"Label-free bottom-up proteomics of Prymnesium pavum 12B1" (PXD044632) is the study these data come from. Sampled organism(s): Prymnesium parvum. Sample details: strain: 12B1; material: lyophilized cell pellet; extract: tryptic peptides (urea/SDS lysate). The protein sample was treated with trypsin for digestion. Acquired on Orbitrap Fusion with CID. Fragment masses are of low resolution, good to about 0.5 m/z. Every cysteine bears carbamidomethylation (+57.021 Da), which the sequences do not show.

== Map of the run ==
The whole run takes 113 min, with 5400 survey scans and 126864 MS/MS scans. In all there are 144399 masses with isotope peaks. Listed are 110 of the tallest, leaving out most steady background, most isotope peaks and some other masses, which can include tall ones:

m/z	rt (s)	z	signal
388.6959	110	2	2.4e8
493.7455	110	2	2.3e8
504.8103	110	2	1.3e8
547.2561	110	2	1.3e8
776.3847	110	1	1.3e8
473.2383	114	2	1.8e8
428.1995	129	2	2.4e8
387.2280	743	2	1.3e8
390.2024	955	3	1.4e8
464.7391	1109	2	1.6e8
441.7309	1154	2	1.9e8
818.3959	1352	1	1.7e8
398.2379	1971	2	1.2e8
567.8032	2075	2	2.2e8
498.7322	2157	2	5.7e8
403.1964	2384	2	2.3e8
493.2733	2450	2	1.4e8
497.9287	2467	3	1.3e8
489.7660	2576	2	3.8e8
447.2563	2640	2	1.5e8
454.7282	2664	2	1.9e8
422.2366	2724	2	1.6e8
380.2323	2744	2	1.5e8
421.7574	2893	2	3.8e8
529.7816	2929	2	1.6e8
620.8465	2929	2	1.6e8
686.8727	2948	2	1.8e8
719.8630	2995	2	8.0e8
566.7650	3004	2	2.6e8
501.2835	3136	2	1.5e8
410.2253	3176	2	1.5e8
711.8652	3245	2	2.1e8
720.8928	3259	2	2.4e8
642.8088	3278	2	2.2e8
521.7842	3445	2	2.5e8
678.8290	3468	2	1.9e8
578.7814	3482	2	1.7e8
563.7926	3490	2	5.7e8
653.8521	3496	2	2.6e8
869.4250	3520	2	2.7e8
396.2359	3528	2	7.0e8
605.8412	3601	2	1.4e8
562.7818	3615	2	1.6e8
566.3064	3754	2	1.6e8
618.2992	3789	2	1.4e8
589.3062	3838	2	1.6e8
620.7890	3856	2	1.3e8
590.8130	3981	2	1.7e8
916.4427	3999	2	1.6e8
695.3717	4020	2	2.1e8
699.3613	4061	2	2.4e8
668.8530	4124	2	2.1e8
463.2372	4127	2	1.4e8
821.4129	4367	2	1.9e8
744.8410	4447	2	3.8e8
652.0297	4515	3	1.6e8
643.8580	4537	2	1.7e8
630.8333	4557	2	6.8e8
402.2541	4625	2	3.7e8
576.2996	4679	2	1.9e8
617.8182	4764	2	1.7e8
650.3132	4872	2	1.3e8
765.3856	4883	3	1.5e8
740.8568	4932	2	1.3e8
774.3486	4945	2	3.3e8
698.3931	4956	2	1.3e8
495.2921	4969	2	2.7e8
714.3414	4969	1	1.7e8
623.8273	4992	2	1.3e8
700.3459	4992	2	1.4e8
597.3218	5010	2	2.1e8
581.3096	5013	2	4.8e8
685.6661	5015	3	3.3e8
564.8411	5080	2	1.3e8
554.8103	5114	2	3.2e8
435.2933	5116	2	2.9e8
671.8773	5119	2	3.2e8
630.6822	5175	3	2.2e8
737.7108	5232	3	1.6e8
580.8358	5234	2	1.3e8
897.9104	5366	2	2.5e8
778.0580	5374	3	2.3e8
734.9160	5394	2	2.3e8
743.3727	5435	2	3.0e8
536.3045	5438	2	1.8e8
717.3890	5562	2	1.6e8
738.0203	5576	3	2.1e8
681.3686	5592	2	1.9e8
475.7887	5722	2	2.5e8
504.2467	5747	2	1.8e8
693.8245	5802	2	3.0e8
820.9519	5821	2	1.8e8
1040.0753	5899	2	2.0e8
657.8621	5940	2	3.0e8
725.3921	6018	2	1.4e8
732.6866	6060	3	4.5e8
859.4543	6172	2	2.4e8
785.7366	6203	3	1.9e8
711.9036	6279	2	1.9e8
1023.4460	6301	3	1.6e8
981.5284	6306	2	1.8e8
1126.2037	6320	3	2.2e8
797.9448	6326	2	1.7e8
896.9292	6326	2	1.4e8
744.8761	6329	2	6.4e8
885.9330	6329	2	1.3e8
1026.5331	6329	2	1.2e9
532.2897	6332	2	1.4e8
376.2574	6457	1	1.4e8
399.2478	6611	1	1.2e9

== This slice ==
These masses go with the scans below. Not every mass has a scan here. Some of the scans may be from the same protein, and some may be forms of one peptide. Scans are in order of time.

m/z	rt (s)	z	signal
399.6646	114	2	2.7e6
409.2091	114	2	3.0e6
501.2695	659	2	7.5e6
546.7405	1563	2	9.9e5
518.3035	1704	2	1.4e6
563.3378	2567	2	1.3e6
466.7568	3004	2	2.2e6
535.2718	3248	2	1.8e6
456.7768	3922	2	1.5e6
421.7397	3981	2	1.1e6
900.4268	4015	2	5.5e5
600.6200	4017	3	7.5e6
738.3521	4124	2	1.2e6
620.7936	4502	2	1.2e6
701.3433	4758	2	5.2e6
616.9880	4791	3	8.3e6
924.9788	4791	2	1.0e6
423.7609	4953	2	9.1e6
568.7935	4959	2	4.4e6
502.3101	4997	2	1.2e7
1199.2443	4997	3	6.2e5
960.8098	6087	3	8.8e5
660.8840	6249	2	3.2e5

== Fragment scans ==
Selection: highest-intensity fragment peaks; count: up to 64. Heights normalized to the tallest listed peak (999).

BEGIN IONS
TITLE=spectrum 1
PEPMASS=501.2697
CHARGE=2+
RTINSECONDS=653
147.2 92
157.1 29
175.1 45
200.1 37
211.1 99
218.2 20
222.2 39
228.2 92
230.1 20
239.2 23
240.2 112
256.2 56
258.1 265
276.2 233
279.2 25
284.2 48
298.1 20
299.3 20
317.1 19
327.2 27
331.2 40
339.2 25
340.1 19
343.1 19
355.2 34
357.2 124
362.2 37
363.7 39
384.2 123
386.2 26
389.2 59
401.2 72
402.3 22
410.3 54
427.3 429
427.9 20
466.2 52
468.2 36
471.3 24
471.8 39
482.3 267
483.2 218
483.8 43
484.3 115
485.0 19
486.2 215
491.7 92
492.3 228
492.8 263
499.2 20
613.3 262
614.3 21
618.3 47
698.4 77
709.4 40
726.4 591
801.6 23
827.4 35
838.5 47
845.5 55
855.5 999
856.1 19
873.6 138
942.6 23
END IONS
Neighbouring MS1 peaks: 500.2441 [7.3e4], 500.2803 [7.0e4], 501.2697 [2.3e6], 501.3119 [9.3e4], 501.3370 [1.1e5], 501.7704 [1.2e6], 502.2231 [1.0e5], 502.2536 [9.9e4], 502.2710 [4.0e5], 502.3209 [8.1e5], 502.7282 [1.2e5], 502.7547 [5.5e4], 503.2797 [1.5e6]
Candidate sequences: {"RVQDNLEK": "99%"}
Source protein: Aldehyde-alcohol dehydrogenase (AB1Y20_021658, A0AB34JLU9)
Peak labels: 147.2 -> y1+; 228.2 -> a2+; 239.2 -> b2-NH3+; 256.2 -> b2+; 258.1 -> y2-H2O+; 276.2 -> y2+; 384.2 -> b3+; 389.2 -> y3+; 471.3 -> a4+; 482.3 -> b4-NH3+; 486.2 -> y4-NH3+; 492.3 -> prec-H2O++; 499.2 -> b4+; 613.3 -> b5+; 614.3 -> b5+ M+1; 618.3 -> y5+; 698.4 -> a6+; 709.4 -> b6-NH3+; 726.4 -> b6+; 838.5 -> b7-NH3+; 845.5 -> y7+; 855.5 -> b7+

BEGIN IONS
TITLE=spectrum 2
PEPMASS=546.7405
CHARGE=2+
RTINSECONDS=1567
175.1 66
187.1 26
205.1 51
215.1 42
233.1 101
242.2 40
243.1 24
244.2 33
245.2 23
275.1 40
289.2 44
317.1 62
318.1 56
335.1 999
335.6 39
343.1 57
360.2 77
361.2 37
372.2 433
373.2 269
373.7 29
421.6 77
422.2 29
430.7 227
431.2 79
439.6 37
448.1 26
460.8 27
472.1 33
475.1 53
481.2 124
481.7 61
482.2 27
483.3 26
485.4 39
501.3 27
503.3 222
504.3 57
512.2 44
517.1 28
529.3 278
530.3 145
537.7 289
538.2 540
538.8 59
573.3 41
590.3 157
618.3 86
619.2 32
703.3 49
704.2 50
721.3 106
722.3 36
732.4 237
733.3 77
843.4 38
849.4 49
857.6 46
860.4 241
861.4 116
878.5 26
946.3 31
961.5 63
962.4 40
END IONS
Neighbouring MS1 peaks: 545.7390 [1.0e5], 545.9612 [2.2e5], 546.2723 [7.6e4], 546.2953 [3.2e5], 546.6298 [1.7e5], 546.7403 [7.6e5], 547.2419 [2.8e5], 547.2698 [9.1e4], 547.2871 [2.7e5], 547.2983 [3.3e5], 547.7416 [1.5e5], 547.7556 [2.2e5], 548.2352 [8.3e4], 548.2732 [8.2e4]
Candidate sequences: {"MTQNDMPGAK": "99%"}
Source protein: UDP-N-acetylglucosamine--peptide N-acetylglucosaminyltransferase SPINDLY (AB1Y20_001486, A0AB34K8I6)
Peak labels: 205.1 -> a2+; 215.1 -> b2-H2O+; 233.1 -> b2+; 275.1 -> y3+; 343.1 -> b3-H2O+; 361.2 -> b3+; 372.2 -> y4+; 430.7 -> y8++; 475.1 -> b4+; 481.2 -> y9++; 503.3 -> y5+; 504.3 -> y5+ M+1; 537.7 -> prec-H2O++; 573.3 -> b5-NH3+; 590.3 -> b5+; 618.3 -> y6+; 619.2 -> y6+ M+1; 703.3 -> b6-H2O+; 704.2 -> b6-NH3+; 721.3 -> b6+; 722.3 -> b6+ M+1; 732.4 -> y7+; 733.3 -> y7+ M+1; 843.4 -> y8-NH3+; 860.4 -> y8+; 861.4 -> y8+ M+1; 961.5 -> y9+; 962.4 -> y9+ M+1

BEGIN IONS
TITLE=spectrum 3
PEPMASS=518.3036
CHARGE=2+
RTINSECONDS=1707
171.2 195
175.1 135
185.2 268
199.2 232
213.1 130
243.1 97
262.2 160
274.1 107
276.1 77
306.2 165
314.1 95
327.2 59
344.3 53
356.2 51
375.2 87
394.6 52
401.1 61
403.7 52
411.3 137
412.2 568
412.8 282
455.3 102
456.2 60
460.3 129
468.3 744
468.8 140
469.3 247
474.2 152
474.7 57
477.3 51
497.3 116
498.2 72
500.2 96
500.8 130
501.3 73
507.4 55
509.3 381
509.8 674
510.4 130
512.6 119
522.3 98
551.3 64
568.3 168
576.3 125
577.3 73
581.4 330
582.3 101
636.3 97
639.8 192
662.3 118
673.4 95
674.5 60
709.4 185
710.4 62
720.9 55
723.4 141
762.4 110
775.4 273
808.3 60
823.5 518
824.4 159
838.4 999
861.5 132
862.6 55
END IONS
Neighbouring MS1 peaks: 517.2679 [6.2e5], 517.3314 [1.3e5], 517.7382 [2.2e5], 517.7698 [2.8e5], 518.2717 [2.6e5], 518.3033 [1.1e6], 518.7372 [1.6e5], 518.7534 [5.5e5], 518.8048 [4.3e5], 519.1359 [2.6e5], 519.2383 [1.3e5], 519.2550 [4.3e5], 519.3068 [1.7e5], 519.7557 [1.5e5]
Candidate sequences: {"VINQLGHVR": "99%"}
Source protein: Aldehyde-alcohol dehydrogenase (AB1Y20_021658, A0AB34JLU9)
Peak labels: 175.1 -> y1+; 185.2 -> a2+; 213.1 -> b2+; 274.1 -> y2+; 327.2 -> b3+; 411.3 -> y3+; 412.2 -> y7++; 455.3 -> b4+; 468.3 -> y4+; 468.8 -> y8++; 509.3 -> prec-H2O++; 551.3 -> b5-NH3+; 568.3 -> b5+; 581.4 -> y5+; 582.3 -> y5+ M+1; 709.4 -> y6+; 710.4 -> y6+ M+1; 762.4 -> b7+; 823.5 -> y7+; 824.4 -> y7+ M+1; 861.5 -> b8+; 862.6 -> b8+ M+1

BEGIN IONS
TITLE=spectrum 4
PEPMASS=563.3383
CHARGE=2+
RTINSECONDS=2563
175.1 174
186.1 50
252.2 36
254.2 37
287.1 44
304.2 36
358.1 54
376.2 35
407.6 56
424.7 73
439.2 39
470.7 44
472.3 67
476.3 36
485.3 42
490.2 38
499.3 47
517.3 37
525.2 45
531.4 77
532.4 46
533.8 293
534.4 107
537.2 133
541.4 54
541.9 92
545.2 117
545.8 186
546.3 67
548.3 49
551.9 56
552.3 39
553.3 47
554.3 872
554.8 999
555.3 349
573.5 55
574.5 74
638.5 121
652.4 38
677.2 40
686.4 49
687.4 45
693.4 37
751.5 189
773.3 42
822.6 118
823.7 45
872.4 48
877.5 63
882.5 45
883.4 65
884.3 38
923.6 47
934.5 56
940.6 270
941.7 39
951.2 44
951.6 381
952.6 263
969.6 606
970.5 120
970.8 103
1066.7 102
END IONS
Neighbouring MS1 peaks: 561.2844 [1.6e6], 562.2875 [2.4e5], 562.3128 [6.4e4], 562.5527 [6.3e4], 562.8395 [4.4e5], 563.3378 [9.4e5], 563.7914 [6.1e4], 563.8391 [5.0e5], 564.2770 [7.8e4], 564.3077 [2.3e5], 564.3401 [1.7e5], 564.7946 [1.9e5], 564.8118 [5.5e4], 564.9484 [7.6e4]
Candidate sequences: {"RPVATILAER": "99%"}
Source protein: UDP-N-acetylglucosamine--peptide N-acetylglucosaminyltransferase SPINDLY (AB1Y20_001486, A0AB34K8I6)
Peak labels: 175.1 -> y1+; 254.2 -> b2+; 287.1 -> y2-NH3+; 304.2 -> y2+; 485.3 -> y9++; 554.8 -> prec-H2O++; 638.5 -> b6+; 751.5 -> b7+; 822.6 -> b8+; 823.7 -> b8+ M+1; 923.6 -> a9+; 951.6 -> b9+; 969.6 -> y9+; 970.5 -> y9+ M+1

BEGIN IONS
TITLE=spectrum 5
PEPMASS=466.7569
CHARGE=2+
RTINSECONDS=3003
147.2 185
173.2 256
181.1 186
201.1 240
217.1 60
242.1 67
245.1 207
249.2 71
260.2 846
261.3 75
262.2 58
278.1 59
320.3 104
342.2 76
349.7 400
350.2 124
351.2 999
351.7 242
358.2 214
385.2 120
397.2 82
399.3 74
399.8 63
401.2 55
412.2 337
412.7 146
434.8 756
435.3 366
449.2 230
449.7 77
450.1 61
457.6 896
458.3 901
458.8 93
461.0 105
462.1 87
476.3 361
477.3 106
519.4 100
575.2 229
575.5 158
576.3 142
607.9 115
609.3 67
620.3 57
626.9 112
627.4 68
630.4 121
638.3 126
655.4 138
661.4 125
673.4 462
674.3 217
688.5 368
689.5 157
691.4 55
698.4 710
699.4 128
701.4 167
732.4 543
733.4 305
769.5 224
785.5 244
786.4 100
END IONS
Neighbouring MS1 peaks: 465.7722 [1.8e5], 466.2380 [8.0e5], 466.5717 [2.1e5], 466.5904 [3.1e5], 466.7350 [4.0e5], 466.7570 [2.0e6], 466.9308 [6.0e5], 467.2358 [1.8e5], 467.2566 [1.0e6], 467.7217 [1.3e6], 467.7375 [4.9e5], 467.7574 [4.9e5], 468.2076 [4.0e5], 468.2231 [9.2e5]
Candidate sequences: {"M[Oxidation]PLVSELK": "99%"}
Source protein: Aldehyde-alcohol dehydrogenase (AB1Y20_021658, A0AB34JLU9)
Peak labels: 147.2 -> y1+; 217.1 -> a2+; 242.1 -> y2-H2O+; 245.1 -> b2+; 260.2 -> y2+; 358.2 -> b3+; 457.6 -> prec-H2O++; 476.3 -> y4+; 477.3 -> y4+ M+1; 655.4 -> b6-H2O+; 673.4 -> b6+; 674.3 -> b6+ M+1; 688.5 -> y6+; 689.5 -> y6+ M+1; 785.5 -> y7+

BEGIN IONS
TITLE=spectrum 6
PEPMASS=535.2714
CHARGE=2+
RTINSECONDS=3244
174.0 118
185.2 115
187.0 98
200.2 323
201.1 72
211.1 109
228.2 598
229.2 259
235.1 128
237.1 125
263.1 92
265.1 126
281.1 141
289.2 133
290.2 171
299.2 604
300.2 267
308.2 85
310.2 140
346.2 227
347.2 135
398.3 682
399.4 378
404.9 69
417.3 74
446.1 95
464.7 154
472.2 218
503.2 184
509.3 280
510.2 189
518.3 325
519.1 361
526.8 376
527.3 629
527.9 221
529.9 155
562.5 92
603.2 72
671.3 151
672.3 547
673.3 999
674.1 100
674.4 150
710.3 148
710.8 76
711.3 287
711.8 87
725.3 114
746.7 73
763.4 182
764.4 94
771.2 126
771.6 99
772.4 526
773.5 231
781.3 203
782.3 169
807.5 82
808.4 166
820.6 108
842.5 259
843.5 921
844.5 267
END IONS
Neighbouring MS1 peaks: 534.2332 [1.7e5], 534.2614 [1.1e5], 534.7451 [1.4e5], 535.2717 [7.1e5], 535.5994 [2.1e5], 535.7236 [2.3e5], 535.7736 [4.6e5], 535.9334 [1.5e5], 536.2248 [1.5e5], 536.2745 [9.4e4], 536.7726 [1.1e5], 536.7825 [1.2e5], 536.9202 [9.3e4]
Candidate sequences: {"NLAVYYGNR": "99%"}
Source protein: UDP-N-acetylglucosamine--peptide N-acetylglucosaminyltransferase SPINDLY (AB1Y20_001486, A0AB34K8I6)
Peak labels: 200.2 -> a2+; 211.1 -> b2-NH3+; 228.2 -> b2+; 281.1 -> b3-H2O+; 289.2 -> y2+; 299.2 -> b3+; 346.2 -> y3+; 398.3 -> b4+; 509.3 -> y4+; 526.8 -> prec-H2O++; 672.3 -> y5+; 763.4 -> b7-H2O+; 842.5 -> y7+

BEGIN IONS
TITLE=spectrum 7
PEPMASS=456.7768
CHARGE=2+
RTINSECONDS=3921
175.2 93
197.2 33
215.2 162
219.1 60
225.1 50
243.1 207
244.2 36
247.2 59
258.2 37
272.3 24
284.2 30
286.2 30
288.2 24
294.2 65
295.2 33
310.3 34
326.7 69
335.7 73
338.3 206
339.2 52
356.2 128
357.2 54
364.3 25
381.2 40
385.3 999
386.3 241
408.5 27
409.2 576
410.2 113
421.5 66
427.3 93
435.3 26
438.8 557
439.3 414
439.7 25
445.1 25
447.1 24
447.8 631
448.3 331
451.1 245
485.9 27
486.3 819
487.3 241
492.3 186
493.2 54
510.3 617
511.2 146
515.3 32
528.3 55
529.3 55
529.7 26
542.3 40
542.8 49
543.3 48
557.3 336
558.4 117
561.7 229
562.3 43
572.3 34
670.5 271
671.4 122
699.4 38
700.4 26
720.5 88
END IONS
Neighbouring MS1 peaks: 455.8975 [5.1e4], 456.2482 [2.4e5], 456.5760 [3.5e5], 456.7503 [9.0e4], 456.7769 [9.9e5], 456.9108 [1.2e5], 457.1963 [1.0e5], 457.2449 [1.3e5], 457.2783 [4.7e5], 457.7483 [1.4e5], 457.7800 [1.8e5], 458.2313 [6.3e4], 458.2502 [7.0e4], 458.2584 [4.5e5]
Candidate sequences: {"ELLATPLR": "99%"}
Source protein: UDP-N-acetylglucosamine--peptide N-acetylglucosaminyltransferase SPINDLY (AB1Y20_001486, A0AB34K8I6)
Peak labels: 175.2 -> y1+; 215.2 -> a2+; 225.1 -> b2-H2O+; 243.1 -> b2+; 288.2 -> y2+; 338.3 -> b3-H2O+; 356.2 -> b3+; 385.3 -> y3+; 386.3 -> y3+ M+1; 427.3 -> b4+; 447.8 -> prec-H2O++; 486.3 -> y4+; 487.3 -> y4+ M+1; 510.3 -> b5-H2O+; 511.2 -> b5-H2O+ M+1; 528.3 -> b5+; 557.3 -> y5+; 558.4 -> y5+ M+1; 670.5 -> y6+; 671.4 -> y6+ M+1; 720.5 -> b7-H2O+

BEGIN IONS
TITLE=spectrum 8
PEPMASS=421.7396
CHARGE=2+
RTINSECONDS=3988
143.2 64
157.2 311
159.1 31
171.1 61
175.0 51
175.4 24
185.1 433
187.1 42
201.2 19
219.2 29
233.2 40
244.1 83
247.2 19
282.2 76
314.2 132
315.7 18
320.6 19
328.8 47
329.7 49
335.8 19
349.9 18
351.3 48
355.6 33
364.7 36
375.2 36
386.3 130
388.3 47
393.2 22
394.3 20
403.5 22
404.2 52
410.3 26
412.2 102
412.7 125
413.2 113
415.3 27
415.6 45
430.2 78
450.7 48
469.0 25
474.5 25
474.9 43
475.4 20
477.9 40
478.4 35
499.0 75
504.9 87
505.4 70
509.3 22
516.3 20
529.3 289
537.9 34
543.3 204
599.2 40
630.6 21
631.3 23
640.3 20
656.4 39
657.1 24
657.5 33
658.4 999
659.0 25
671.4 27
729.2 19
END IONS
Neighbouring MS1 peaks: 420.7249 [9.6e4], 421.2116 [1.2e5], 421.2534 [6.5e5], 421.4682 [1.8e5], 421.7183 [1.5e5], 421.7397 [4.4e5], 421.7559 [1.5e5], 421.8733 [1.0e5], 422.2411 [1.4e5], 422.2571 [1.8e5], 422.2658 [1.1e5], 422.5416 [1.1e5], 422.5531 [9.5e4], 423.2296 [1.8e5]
Candidate sequences: {"ALEVWPK": "99%"}
Source protein: UDP-N-acetylglucosamine--peptide N-acetylglucosaminyltransferase SPINDLY (AB1Y20_001486, A0AB34K8I6)
Peak labels: 157.2 -> a2+; 159.1 -> imm(W); 185.1 -> b2+; 244.1 -> y2+; 314.2 -> b3+; 386.3 -> y6++; 412.2 -> y3-H2O+; 412.7 -> prec-H2O++; 430.2 -> y3+; 529.3 -> y4+; 599.2 -> b5+; 640.3 -> y5-H2O+; 658.4 -> y5+

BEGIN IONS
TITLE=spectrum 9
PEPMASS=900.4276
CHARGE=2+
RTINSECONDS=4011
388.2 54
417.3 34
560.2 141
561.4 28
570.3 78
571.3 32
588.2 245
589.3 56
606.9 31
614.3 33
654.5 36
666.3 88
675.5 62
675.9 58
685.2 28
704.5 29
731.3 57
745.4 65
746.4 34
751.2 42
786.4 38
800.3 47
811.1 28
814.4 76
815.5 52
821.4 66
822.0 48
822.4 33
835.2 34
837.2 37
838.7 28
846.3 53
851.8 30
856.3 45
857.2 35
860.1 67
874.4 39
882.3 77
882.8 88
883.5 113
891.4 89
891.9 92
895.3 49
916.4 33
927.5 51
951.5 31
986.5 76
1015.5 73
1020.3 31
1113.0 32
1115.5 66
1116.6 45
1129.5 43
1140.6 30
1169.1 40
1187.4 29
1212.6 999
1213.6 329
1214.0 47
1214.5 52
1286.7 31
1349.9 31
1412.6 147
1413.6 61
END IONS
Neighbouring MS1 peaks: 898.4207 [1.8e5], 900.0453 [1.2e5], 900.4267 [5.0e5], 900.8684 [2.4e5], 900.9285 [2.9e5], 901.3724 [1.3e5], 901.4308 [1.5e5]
Candidate sequences: {"ASYEHPELQLEDAAAR": "99%"}
Source protein: Aldehyde-alcohol dehydrogenase (AB1Y20_021658, A0AB34JLU9)
Peak labels: 388.2 -> y4+; 560.2 -> a5+; 570.3 -> b5-H2O+; 571.3 -> b5-H2O+ M+1; 588.2 -> b5+; 589.3 -> b5+ M+1; 614.3 -> y6-H2O+; 666.3 -> y12-H2O++; 685.2 -> b6+; 745.4 -> y7+; 746.4 -> y7+ M+1; 786.4 -> a7+; 814.4 -> b7+; 815.5 -> b7+ M+1; 821.4 -> y14++; 891.4 -> prec-H2O++; 927.5 -> b8+; 986.5 -> y9+; 1115.5 -> y10+; 1116.6 -> y10+ M+1; 1140.6 -> a10+; 1212.6 -> y11+; 1213.6 -> y11+ M+1; 1412.6 -> b12+; 1413.6 -> b12+ M+1

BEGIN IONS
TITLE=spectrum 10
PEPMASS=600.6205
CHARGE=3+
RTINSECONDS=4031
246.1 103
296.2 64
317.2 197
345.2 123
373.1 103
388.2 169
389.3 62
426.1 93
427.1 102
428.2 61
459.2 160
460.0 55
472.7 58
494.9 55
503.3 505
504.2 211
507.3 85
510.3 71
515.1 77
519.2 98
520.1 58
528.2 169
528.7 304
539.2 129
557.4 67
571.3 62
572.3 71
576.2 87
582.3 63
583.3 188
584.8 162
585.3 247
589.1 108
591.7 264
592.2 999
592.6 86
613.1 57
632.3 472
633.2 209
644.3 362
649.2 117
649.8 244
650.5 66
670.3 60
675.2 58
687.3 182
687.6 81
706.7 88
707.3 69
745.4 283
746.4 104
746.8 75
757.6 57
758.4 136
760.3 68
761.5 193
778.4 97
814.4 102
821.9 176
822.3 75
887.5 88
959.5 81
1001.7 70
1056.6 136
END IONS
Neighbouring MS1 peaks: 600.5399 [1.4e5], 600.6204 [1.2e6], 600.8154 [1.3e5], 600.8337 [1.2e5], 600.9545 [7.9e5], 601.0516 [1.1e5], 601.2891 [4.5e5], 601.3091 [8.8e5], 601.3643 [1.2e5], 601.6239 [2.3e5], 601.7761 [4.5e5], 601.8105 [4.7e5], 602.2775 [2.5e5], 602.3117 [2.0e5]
The same neutral mass as scan 9, at another charge and at about the same time. Shared peaks include that scan's b7+, y4+ and y7+.
Candidate sequences: {"ASYEHPELQLEDAAAR": "99%"}
Source protein: Aldehyde-alcohol dehydrogenase (AB1Y20_021658, A0AB34JLU9)
Peak labels: 246.1 -> y2+; 317.2 -> y3+; 388.2 -> y4+; 389.3 -> y4+ M+1; 503.3 -> y5+; 504.2 -> y5+ M+1; 528.7 -> b9++; 584.8 -> b10++; 632.3 -> y6+; 633.2 -> y6+ M+1; 706.7 -> b12++; 745.4 -> y7+; 746.4 -> y7+ M+1; 778.4 -> b14++; 814.4 -> b7+

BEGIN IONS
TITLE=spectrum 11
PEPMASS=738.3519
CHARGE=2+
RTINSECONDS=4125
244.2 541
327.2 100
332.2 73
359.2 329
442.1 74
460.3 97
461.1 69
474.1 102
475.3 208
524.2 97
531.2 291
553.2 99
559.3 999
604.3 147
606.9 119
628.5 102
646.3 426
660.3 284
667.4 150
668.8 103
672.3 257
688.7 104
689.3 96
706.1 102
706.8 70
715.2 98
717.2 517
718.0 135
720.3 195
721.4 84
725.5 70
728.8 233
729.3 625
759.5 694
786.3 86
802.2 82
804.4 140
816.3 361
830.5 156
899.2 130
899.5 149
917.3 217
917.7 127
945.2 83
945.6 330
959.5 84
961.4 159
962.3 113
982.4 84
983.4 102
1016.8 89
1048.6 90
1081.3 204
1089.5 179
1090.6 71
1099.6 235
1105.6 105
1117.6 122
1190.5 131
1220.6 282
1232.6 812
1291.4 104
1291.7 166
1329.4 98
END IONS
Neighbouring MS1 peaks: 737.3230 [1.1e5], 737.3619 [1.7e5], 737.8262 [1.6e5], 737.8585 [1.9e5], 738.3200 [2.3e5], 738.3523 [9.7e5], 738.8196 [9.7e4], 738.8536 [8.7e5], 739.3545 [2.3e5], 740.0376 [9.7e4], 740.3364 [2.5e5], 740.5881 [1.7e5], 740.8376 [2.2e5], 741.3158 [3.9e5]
Candidate sequences: {"ALADCDASISIDPK": "99%"}
Source protein: UDP-N-acetylglucosamine--peptide N-acetylglucosaminyltransferase SPINDLY (AB1Y20_001486, A0AB34K8I6)
Peak labels: 244.2 -> y2+; 359.2 -> y3+; 531.2 -> b5+; 559.3 -> y5+; 646.3 -> b6+; 672.3 -> y6+; 717.2 -> b7+; 718.0 -> b7+ M+1; 729.3 -> prec-H2O++; 759.5 -> y7+; 786.3 -> b8-H2O+; 804.4 -> b8+; 830.5 -> y8+; 917.3 -> b9+; 945.6 -> y9+; 1099.6 -> b11-H2O+; 1105.6 -> y10+; 1117.6 -> b11+; 1220.6 -> y11+; 1232.6 -> b12+; 1291.7 -> y12+

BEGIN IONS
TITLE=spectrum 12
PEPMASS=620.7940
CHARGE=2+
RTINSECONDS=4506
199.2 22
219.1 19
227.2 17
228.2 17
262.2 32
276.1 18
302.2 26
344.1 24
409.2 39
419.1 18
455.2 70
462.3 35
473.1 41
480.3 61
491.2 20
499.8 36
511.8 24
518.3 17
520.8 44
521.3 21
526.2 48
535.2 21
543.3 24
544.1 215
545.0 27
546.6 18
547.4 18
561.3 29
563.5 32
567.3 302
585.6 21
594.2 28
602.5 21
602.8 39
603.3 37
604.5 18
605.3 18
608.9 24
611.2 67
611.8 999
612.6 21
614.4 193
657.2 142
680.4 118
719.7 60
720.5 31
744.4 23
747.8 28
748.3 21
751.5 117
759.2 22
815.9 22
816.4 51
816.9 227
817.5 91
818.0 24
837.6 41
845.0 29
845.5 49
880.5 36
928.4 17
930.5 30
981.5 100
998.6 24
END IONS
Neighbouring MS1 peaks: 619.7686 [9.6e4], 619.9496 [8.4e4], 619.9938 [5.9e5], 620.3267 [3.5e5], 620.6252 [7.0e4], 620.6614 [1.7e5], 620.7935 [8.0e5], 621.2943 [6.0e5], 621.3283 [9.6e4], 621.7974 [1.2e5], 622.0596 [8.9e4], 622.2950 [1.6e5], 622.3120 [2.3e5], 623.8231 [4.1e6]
Candidate sequences: {"QMTEALSAFDK": "99%"}
Source protein: UDP-N-acetylglucosamine--peptide N-acetylglucosaminyltransferase SPINDLY (AB1Y20_001486, A0AB34K8I6)
Peak labels: 262.2 -> y2+; 344.1 -> b3-NH3+; 409.2 -> y3+; 473.1 -> b4-NH3+; 480.3 -> y4+; 543.3 -> b5-H2O+; 544.1 -> b5-NH3+; 545.0 -> b5-NH3+ M+1; 561.3 -> b5+; 567.3 -> y5+; 611.8 -> prec-H2O++; 657.2 -> b6-NH3+; 680.4 -> y6+; 744.4 -> b7-NH3+; 751.5 -> y7+; 880.5 -> y8+; 981.5 -> y9+

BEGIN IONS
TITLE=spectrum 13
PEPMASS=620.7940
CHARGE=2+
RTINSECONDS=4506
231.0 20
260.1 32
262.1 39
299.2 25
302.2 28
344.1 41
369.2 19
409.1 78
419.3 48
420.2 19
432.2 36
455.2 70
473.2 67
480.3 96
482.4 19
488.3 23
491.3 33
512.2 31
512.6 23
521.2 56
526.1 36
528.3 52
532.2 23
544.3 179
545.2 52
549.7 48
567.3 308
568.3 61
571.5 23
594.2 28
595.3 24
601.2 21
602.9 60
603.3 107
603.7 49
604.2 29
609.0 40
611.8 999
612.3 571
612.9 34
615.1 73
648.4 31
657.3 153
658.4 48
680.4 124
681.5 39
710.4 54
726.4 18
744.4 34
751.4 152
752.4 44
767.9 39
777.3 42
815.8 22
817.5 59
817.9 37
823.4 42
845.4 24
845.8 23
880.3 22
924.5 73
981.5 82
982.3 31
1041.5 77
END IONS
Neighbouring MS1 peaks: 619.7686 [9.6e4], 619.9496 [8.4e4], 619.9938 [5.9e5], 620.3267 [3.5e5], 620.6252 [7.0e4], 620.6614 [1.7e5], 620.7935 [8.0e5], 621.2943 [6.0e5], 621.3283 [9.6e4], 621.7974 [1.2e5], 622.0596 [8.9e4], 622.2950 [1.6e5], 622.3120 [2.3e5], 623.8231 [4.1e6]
The same precursor as scan 12 and at about the same time. Shared peaks include that scan's y2+, y3+, y4+, y5+, y6+, y7+ and y9+.
Candidate sequences: {"QMTEALSAFDK": "99%"}
Source protein: UDP-N-acetylglucosamine--peptide N-acetylglucosaminyltransferase SPINDLY (AB1Y20_001486, A0AB34K8I6)
Peak labels: 260.1 -> b2+; 262.1 -> y2+; 344.1 -> b3-NH3+; 409.1 -> y3+; 473.2 -> b4-NH3+; 480.3 -> y4+; 544.3 -> b5-NH3+; 545.2 -> b5-NH3+ M+1; 567.3 -> y5+; 568.3 -> y5+ M+1; 611.8 -> prec-H2O++; 657.3 -> b6-NH3+; 658.4 -> b6-NH3+ M+1; 680.4 -> y6+; 681.5 -> y6+ M+1; 744.4 -> b7-NH3+; 751.4 -> y7+; 752.4 -> y7+ M+1; 981.5 -> y9+

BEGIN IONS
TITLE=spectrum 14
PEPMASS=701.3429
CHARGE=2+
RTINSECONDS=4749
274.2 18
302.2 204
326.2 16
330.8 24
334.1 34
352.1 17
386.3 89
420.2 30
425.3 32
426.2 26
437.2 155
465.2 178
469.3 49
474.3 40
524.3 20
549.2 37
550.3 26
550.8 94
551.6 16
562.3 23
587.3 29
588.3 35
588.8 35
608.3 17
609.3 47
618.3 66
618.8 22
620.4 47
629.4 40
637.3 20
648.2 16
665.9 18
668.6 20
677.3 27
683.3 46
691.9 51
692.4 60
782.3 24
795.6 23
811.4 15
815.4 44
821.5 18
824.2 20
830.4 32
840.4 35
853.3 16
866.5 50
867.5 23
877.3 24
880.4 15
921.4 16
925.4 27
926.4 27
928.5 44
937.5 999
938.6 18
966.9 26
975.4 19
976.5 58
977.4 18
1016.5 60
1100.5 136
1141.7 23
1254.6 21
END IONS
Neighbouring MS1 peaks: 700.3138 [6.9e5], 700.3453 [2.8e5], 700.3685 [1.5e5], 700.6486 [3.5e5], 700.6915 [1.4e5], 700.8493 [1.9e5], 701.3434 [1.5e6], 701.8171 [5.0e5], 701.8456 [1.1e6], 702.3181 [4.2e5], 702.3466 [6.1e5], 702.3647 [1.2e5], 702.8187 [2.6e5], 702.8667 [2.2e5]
Candidate sequences: {"MGIYPGYAYPAAK": "99%"}
Source protein: Aldehyde-alcohol dehydrogenase (AB1Y20_021658, A0AB34JLU9)
Peak labels: 274.2 -> a3+; 302.2 -> b3+; 386.3 -> y4+; 437.2 -> a4+; 465.2 -> b4+; 469.3 -> y9++; 549.2 -> y5+; 550.8 -> y10++; 562.3 -> b5+; 620.4 -> y6+; 692.4 -> prec-H2O++; 782.3 -> b7+; 840.4 -> y8+; 937.5 -> y9+; 938.6 -> y9+ M+1; 1016.5 -> b9+; 1100.5 -> y10+

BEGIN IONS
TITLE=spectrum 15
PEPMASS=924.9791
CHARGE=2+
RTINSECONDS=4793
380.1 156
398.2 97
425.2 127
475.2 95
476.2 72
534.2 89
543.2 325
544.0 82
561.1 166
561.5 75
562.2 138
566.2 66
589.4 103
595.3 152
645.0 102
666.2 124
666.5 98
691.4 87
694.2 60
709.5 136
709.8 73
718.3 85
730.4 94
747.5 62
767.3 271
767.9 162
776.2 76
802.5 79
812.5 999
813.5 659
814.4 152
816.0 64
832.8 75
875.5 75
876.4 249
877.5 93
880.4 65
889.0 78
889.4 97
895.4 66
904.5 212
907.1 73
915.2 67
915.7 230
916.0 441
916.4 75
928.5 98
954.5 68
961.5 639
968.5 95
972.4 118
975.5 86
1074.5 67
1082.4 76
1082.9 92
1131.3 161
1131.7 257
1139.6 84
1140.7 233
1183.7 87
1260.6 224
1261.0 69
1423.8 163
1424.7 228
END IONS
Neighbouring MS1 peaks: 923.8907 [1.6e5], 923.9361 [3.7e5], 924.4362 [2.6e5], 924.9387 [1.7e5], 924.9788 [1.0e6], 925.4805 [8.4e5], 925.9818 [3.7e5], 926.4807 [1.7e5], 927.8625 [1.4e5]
Candidate sequences: {"ALIQYEGIGHTAGIYSR": "99%"}
Source protein: Aldehyde-alcohol dehydrogenase (AB1Y20_021658, A0AB34JLU9)
Peak labels: 398.2 -> a4+; 425.2 -> y3+; 561.5 -> a5+; 566.2 -> y11++; 589.4 -> b5+; 595.3 -> y5+; 666.2 -> y6+; 718.3 -> b6+; 747.5 -> a7+; 767.3 -> y7+; 904.5 -> y8+; 916.0 -> prec-H2O++; 928.5 -> b9-NH3+; 961.5 -> y9+; 1074.5 -> y10+; 1082.4 -> b10+; 1131.7 -> y11+; 1183.7 -> b11+; 1260.6 -> y12+; 1423.8 -> y13+; 1424.7 -> b14+

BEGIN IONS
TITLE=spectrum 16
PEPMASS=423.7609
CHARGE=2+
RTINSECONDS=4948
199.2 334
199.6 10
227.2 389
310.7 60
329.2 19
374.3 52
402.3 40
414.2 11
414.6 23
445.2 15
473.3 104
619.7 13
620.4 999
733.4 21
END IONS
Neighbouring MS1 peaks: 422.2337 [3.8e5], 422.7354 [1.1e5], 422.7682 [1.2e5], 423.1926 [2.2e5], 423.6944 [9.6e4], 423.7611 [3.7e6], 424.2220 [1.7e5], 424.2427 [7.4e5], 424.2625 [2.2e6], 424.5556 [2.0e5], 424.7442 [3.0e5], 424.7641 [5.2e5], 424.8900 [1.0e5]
Candidate sequences: {"LLFANLR": "99%"}
Source protein: Aldehyde-alcohol dehydrogenase (AB1Y20_021658, A0AB34JLU9)
Peak labels: 199.2 -> a2+; 227.2 -> b2+; 310.7 -> y5++; 374.3 -> b3+; 402.3 -> y3+; 414.6 -> prec-H2O++; 445.2 -> b4+; 473.3 -> y4+; 620.4 -> y5+; 733.4 -> y6+

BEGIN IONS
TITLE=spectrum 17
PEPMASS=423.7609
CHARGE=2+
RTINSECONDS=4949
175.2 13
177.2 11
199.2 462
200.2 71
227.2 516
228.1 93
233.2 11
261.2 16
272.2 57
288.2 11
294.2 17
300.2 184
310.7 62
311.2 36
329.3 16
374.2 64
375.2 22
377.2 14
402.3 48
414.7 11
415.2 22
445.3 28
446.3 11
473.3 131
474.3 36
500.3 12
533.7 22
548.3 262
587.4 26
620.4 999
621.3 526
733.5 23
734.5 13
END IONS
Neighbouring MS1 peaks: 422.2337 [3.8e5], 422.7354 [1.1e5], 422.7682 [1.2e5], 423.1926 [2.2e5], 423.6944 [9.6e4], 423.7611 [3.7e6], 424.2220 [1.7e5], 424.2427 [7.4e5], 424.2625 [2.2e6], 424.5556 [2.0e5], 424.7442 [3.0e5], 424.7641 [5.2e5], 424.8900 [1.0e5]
The same precursor as scan 16 and at about the same time. Shared peaks include that scan's b2+, b3+, b4+, y3+, y4+, y5+, y5++ and y6+.
Candidate sequences: {"LLFANLR": "99%"}
Source protein: Aldehyde-alcohol dehydrogenase (AB1Y20_021658, A0AB34JLU9)
Peak labels: 175.2 -> y1+; 199.2 -> a2+; 227.2 -> b2+; 310.7 -> y5++; 374.2 -> b3+; 375.2 -> b3+ M+1; 402.3 -> y3+; 445.3 -> b4+; 446.3 -> b4+ M+1; 473.3 -> y4+; 474.3 -> y4+ M+1; 620.4 -> y5+; 621.3 -> y5+ M+1; 733.5 -> y6+; 734.5 -> y6+ M+1

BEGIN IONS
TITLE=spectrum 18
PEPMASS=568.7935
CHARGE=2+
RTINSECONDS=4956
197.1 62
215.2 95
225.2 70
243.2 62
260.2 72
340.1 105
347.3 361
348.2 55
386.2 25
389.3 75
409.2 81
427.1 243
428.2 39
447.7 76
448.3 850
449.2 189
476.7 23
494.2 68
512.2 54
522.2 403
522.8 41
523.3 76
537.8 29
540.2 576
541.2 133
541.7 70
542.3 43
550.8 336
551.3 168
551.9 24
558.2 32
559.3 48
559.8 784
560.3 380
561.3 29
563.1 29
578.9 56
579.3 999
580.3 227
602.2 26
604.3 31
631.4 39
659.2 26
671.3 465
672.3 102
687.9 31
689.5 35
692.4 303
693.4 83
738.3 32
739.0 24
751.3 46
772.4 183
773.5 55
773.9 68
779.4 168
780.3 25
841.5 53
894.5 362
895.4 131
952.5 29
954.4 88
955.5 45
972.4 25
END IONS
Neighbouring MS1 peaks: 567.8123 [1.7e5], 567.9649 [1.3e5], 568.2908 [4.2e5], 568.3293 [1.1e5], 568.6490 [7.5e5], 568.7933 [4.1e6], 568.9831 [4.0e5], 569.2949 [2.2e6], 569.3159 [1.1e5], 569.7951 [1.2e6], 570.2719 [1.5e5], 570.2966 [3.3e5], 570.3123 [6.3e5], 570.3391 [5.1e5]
Candidate sequences: {"EIDSLMTSLK": "99%"}
Source protein: Aldehyde-alcohol dehydrogenase (AB1Y20_021658, A0AB34JLU9)
Peak labels: 215.2 -> a2+; 225.2 -> b2-H2O+; 260.2 -> y2+; 340.1 -> b3-H2O+; 347.3 -> y3+; 427.1 -> b4-H2O+; 448.3 -> y4+; 449.2 -> y4+ M+1; 540.2 -> b5-H2O+; 541.2 -> b5-H2O+ M+1; 559.8 -> prec-H2O++; 579.3 -> y5+; 580.3 -> y5+ M+1; 671.3 -> b6-H2O+; 672.3 -> b6-H2O+ M+1; 689.5 -> b6+; 692.4 -> y6+; 693.4 -> y6+ M+1; 772.4 -> b7-H2O+; 773.5 -> b7-H2O+ M+1; 779.4 -> y7+; 780.3 -> y7+ M+1; 894.5 -> y8+; 895.4 -> y8+ M+1

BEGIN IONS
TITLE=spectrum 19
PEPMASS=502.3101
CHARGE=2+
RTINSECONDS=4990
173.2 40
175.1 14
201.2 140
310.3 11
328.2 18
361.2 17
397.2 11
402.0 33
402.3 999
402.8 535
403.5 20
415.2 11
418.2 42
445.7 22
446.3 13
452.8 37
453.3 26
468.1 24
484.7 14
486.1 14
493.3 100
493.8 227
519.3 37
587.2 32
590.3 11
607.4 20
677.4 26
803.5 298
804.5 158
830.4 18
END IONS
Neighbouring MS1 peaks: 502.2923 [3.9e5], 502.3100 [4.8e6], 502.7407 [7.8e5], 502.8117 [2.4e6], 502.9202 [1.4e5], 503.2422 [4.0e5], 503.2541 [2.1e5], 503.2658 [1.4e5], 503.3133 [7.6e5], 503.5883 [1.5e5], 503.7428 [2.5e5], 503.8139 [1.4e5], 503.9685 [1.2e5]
Candidate sequences: {"LSPVLALYK": "99%"}
Source protein: Aldehyde-alcohol dehydrogenase (AB1Y20_021658, A0AB34JLU9)
Peak labels: 173.2 -> a2+; 201.2 -> b2+; 397.2 -> b4+; 402.3 -> y7++; 445.7 -> y8++; 493.3 -> prec-H2O++; 607.4 -> y5+; 803.5 -> y7+; 804.5 -> y7+ M+1

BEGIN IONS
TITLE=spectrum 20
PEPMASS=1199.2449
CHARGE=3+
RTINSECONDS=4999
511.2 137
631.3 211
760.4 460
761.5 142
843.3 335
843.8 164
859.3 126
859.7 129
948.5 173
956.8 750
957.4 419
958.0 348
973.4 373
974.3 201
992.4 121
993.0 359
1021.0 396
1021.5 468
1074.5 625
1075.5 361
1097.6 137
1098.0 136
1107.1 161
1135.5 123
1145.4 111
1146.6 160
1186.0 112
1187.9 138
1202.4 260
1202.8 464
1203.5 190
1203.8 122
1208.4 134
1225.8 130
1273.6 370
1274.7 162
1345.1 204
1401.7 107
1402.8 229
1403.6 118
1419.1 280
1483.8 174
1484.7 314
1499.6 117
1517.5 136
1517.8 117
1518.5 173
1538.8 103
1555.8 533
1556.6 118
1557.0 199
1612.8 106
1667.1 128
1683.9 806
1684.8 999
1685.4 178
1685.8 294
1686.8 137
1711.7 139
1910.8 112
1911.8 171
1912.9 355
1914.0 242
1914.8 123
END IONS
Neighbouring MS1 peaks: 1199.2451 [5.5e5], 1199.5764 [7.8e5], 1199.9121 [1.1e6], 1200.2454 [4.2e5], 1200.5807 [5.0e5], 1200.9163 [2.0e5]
Candidate sequences: {"LKEPVLDISETGTTAGAP[Oxidation]NPADEAGATNVEQEAQR": "70%"}
Source protein: UDP-N-acetylglucosamine--peptide N-acetylglucosaminyltransferase SPINDLY (AB1Y20_001486, A0AB34K8I6), if the peptide is right
Peak labels: 631.3 -> y5+; 760.4 -> y6+; 761.5 -> y6+ M+1; 843.3 -> y16++; 859.3 -> y7+; 956.8 -> y18++; 973.4 -> y8+; 974.3 -> y8+ M+1; 992.4 -> y19++; 1021.0 -> y20++; 1074.5 -> y9+; 1075.5 -> y9+ M+1; 1097.6 -> b22++; 1107.1 -> y22++; 1145.4 -> y10+; 1186.0 -> y24++; 1225.8 -> b11+ or b25++; 1273.6 -> y12+; 1274.7 -> y12+ M+1; 1402.8 -> y13+; 1403.6 -> y13+ M+1; 1419.1 -> b29++; 1484.7 -> b14+; 1499.6 -> y14-H2O+; 1517.8 -> y14+; 1555.8 -> b15+; 1612.8 -> b16+; 1683.9 -> b17+; 1684.8 -> b17+ M+1; 1685.8 -> y16+; 1686.8 -> y16+ M+1; 1711.7 -> b34++; 1912.9 -> y18+; 1914.0 -> y18+ M+1

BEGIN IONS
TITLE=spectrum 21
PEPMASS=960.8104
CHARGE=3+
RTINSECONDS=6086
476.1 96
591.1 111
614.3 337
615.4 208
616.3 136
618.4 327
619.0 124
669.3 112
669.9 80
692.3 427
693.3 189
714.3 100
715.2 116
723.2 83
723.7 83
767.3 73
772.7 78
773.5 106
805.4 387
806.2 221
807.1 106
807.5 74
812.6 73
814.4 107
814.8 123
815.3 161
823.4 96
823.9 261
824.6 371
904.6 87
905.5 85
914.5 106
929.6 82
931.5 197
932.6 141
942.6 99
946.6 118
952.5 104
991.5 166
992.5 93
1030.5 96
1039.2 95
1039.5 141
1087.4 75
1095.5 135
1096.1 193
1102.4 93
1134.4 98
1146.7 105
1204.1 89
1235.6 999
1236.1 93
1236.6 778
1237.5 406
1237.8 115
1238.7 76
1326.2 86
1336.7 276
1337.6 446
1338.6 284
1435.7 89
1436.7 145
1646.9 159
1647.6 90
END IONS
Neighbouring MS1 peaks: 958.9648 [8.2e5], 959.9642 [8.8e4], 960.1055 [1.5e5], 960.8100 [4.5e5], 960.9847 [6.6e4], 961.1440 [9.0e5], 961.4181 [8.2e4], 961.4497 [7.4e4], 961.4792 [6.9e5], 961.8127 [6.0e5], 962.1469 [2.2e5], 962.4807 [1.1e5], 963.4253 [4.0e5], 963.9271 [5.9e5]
Candidate sequences: {"KLVCIPTTSGTASEVTPFSVITDDEGR": "90%"}
Source protein: Aldehyde-alcohol dehydrogenase (AB1Y20_021658, A0AB34JLU9)
Peak labels: 476.1 -> y4+; 591.1 -> y5+; 614.3 -> b5+; 618.4 -> y11++; 692.3 -> y6+; 693.3 -> y6+ M+1; 723.7 -> b14++; 772.7 -> b15++; 805.4 -> y7+; 806.2 -> y7+ M+1; 812.6 -> b7+; 814.4 -> b16-H2O++; 823.9 -> b16++; 991.5 -> y9+; 992.5 -> y9+ M+1; 1039.5 -> b10-H2O+; 1095.5 -> b21++; 1134.4 -> y22++; 1235.6 -> y11+; 1336.7 -> y12+; 1435.7 -> y13+

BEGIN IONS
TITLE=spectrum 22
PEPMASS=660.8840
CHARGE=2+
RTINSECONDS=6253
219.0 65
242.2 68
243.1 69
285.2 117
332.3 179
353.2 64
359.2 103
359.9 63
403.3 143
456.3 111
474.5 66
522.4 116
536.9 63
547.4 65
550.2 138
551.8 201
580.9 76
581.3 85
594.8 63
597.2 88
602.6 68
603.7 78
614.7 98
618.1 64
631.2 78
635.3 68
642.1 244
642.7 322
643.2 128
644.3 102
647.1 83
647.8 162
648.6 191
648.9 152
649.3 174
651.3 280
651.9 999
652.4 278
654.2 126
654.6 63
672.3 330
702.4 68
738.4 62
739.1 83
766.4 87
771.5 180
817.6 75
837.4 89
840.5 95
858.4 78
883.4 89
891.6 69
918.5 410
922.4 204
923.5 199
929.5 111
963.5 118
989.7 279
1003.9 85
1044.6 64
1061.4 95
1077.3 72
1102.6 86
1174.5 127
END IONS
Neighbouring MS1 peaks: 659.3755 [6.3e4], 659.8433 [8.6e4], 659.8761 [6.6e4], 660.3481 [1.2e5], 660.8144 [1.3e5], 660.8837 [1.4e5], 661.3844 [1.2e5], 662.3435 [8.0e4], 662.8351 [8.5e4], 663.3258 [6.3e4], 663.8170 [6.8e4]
Candidate sequences: {"FALAFVNQAVLK": "99%"}
Source protein: UDP-N-acetylglucosamine--peptide N-acetylglucosaminyltransferase SPINDLY (AB1Y20_001486, A0AB34K8I6)
Peak labels: 219.0 -> b2+; 242.2 -> y2-H2O+; 243.1 -> y2-NH3+; 332.3 -> b3+; 359.2 -> y3+; 403.3 -> b4+; 522.4 -> a5+; 550.2 -> b5+; 551.8 -> y10++; 631.2 -> b6-H2O+; 651.9 -> prec-H2O++; 672.3 -> y6+; 771.5 -> y7+; 891.6 -> b8+; 918.5 -> y8+; 989.7 -> y9+; 1044.6 -> b10-NH3+; 1061.4 -> b10+; 1102.6 -> y10+; 1174.5 -> b11+

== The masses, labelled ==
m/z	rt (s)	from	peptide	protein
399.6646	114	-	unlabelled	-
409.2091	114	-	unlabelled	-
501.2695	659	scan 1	RVQDNLEK	Aldehyde-alcohol dehydrogenase (A0AB34JLU9)
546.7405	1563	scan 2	MTQNDMPGAK	UDP-N-acetylglucosamine--peptide N-acetylglucosaminyltransferase SPINDLY (A0AB34K8I6)
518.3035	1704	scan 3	VINQLGHVR	Aldehyde-alcohol dehydrogenase (A0AB34JLU9)
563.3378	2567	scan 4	RPVATILAER	UDP-N-acetylglucosamine--peptide N-acetylglucosaminyltransferase SPINDLY (A0AB34K8I6)
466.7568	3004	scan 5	M[Oxidation]PLVSELK	Aldehyde-alcohol dehydrogenase (A0AB34JLU9)
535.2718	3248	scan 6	NLAVYYGNR	UDP-N-acetylglucosamine--peptide N-acetylglucosaminyltransferase SPINDLY (A0AB34K8I6)
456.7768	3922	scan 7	ELLATPLR	UDP-N-acetylglucosamine--peptide N-acetylglucosaminyltransferase SPINDLY (A0AB34K8I6)
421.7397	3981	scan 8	ALEVWPK	UDP-N-acetylglucosamine--peptide N-acetylglucosaminyltransferase SPINDLY (A0AB34K8I6)
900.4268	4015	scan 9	ASYEHPELQLEDAAAR	Aldehyde-alcohol dehydrogenase (A0AB34JLU9)
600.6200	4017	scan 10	ASYEHPELQLEDAAAR	Aldehyde-alcohol dehydrogenase (A0AB34JLU9)
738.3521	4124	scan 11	ALADCDASISIDPK	UDP-N-acetylglucosamine--peptide N-acetylglucosaminyltransferase SPINDLY (A0AB34K8I6)
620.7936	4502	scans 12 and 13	QMTEALSAFDK	UDP-N-acetylglucosamine--peptide N-acetylglucosaminyltransferase SPINDLY (A0AB34K8I6)
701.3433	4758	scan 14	MGIYPGYAYPAAK	Aldehyde-alcohol dehydrogenase (A0AB34JLU9)
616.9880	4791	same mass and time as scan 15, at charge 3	ALIQYEGIGHTAGIYSR	Aldehyde-alcohol dehydrogenase (A0AB34JLU9)
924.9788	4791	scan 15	ALIQYEGIGHTAGIYSR	Aldehyde-alcohol dehydrogenase (A0AB34JLU9)
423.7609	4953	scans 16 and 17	LLFANLR	Aldehyde-alcohol dehydrogenase (A0AB34JLU9)
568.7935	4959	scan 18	EIDSLMTSLK	Aldehyde-alcohol dehydrogenase (A0AB34JLU9)
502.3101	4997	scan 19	LSPVLALYK	Aldehyde-alcohol dehydrogenase (A0AB34JLU9)
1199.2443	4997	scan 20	LKEPVLDISETGTTAGAP[Oxidation]NPADEAGATNVEQEAQR (uncertain)	UDP-N-acetylglucosamine--peptide N-acetylglucosaminyltransferase SPINDLY (A0AB34K8I6), if the peptide is right
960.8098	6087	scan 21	KLVCIPTTSGTASEVTPFSVITDDEGR	Aldehyde-alcohol dehydrogenase (A0AB34JLU9)
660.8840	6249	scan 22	FALAFVNQAVLK	UDP-N-acetylglucosamine--peptide N-acetylglucosaminyltransferase SPINDLY (A0AB34K8I6)

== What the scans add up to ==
- Scans 1, 3, 5, 9, 10, 14, 15, 16, 17, 18, 19 and 21: 10 peptides of Aldehyde-alcohol dehydrogenase (AB1Y20_021658, A0AB34JLU9). These scans cover residues 338-346, 359-375, 493-509, 561-576, 596-622, 685-691, 762-774, 801-810 and 848-855 of its 874 residues.
- Scans 2, 4, 6, 7, 8, 11, 12, 13 and 22: 8 peptides of UDP-N-acetylglucosamine--peptide N-acetylglucosaminyltransferase SPINDLY (AB1Y20_001486, A0AB34K8I6). These scans cover residues 100-108, 121-134, 191-198, 225-234, 324-330, 415-425 and 468-489 of its 588 residues. Scan 20 may belong here too.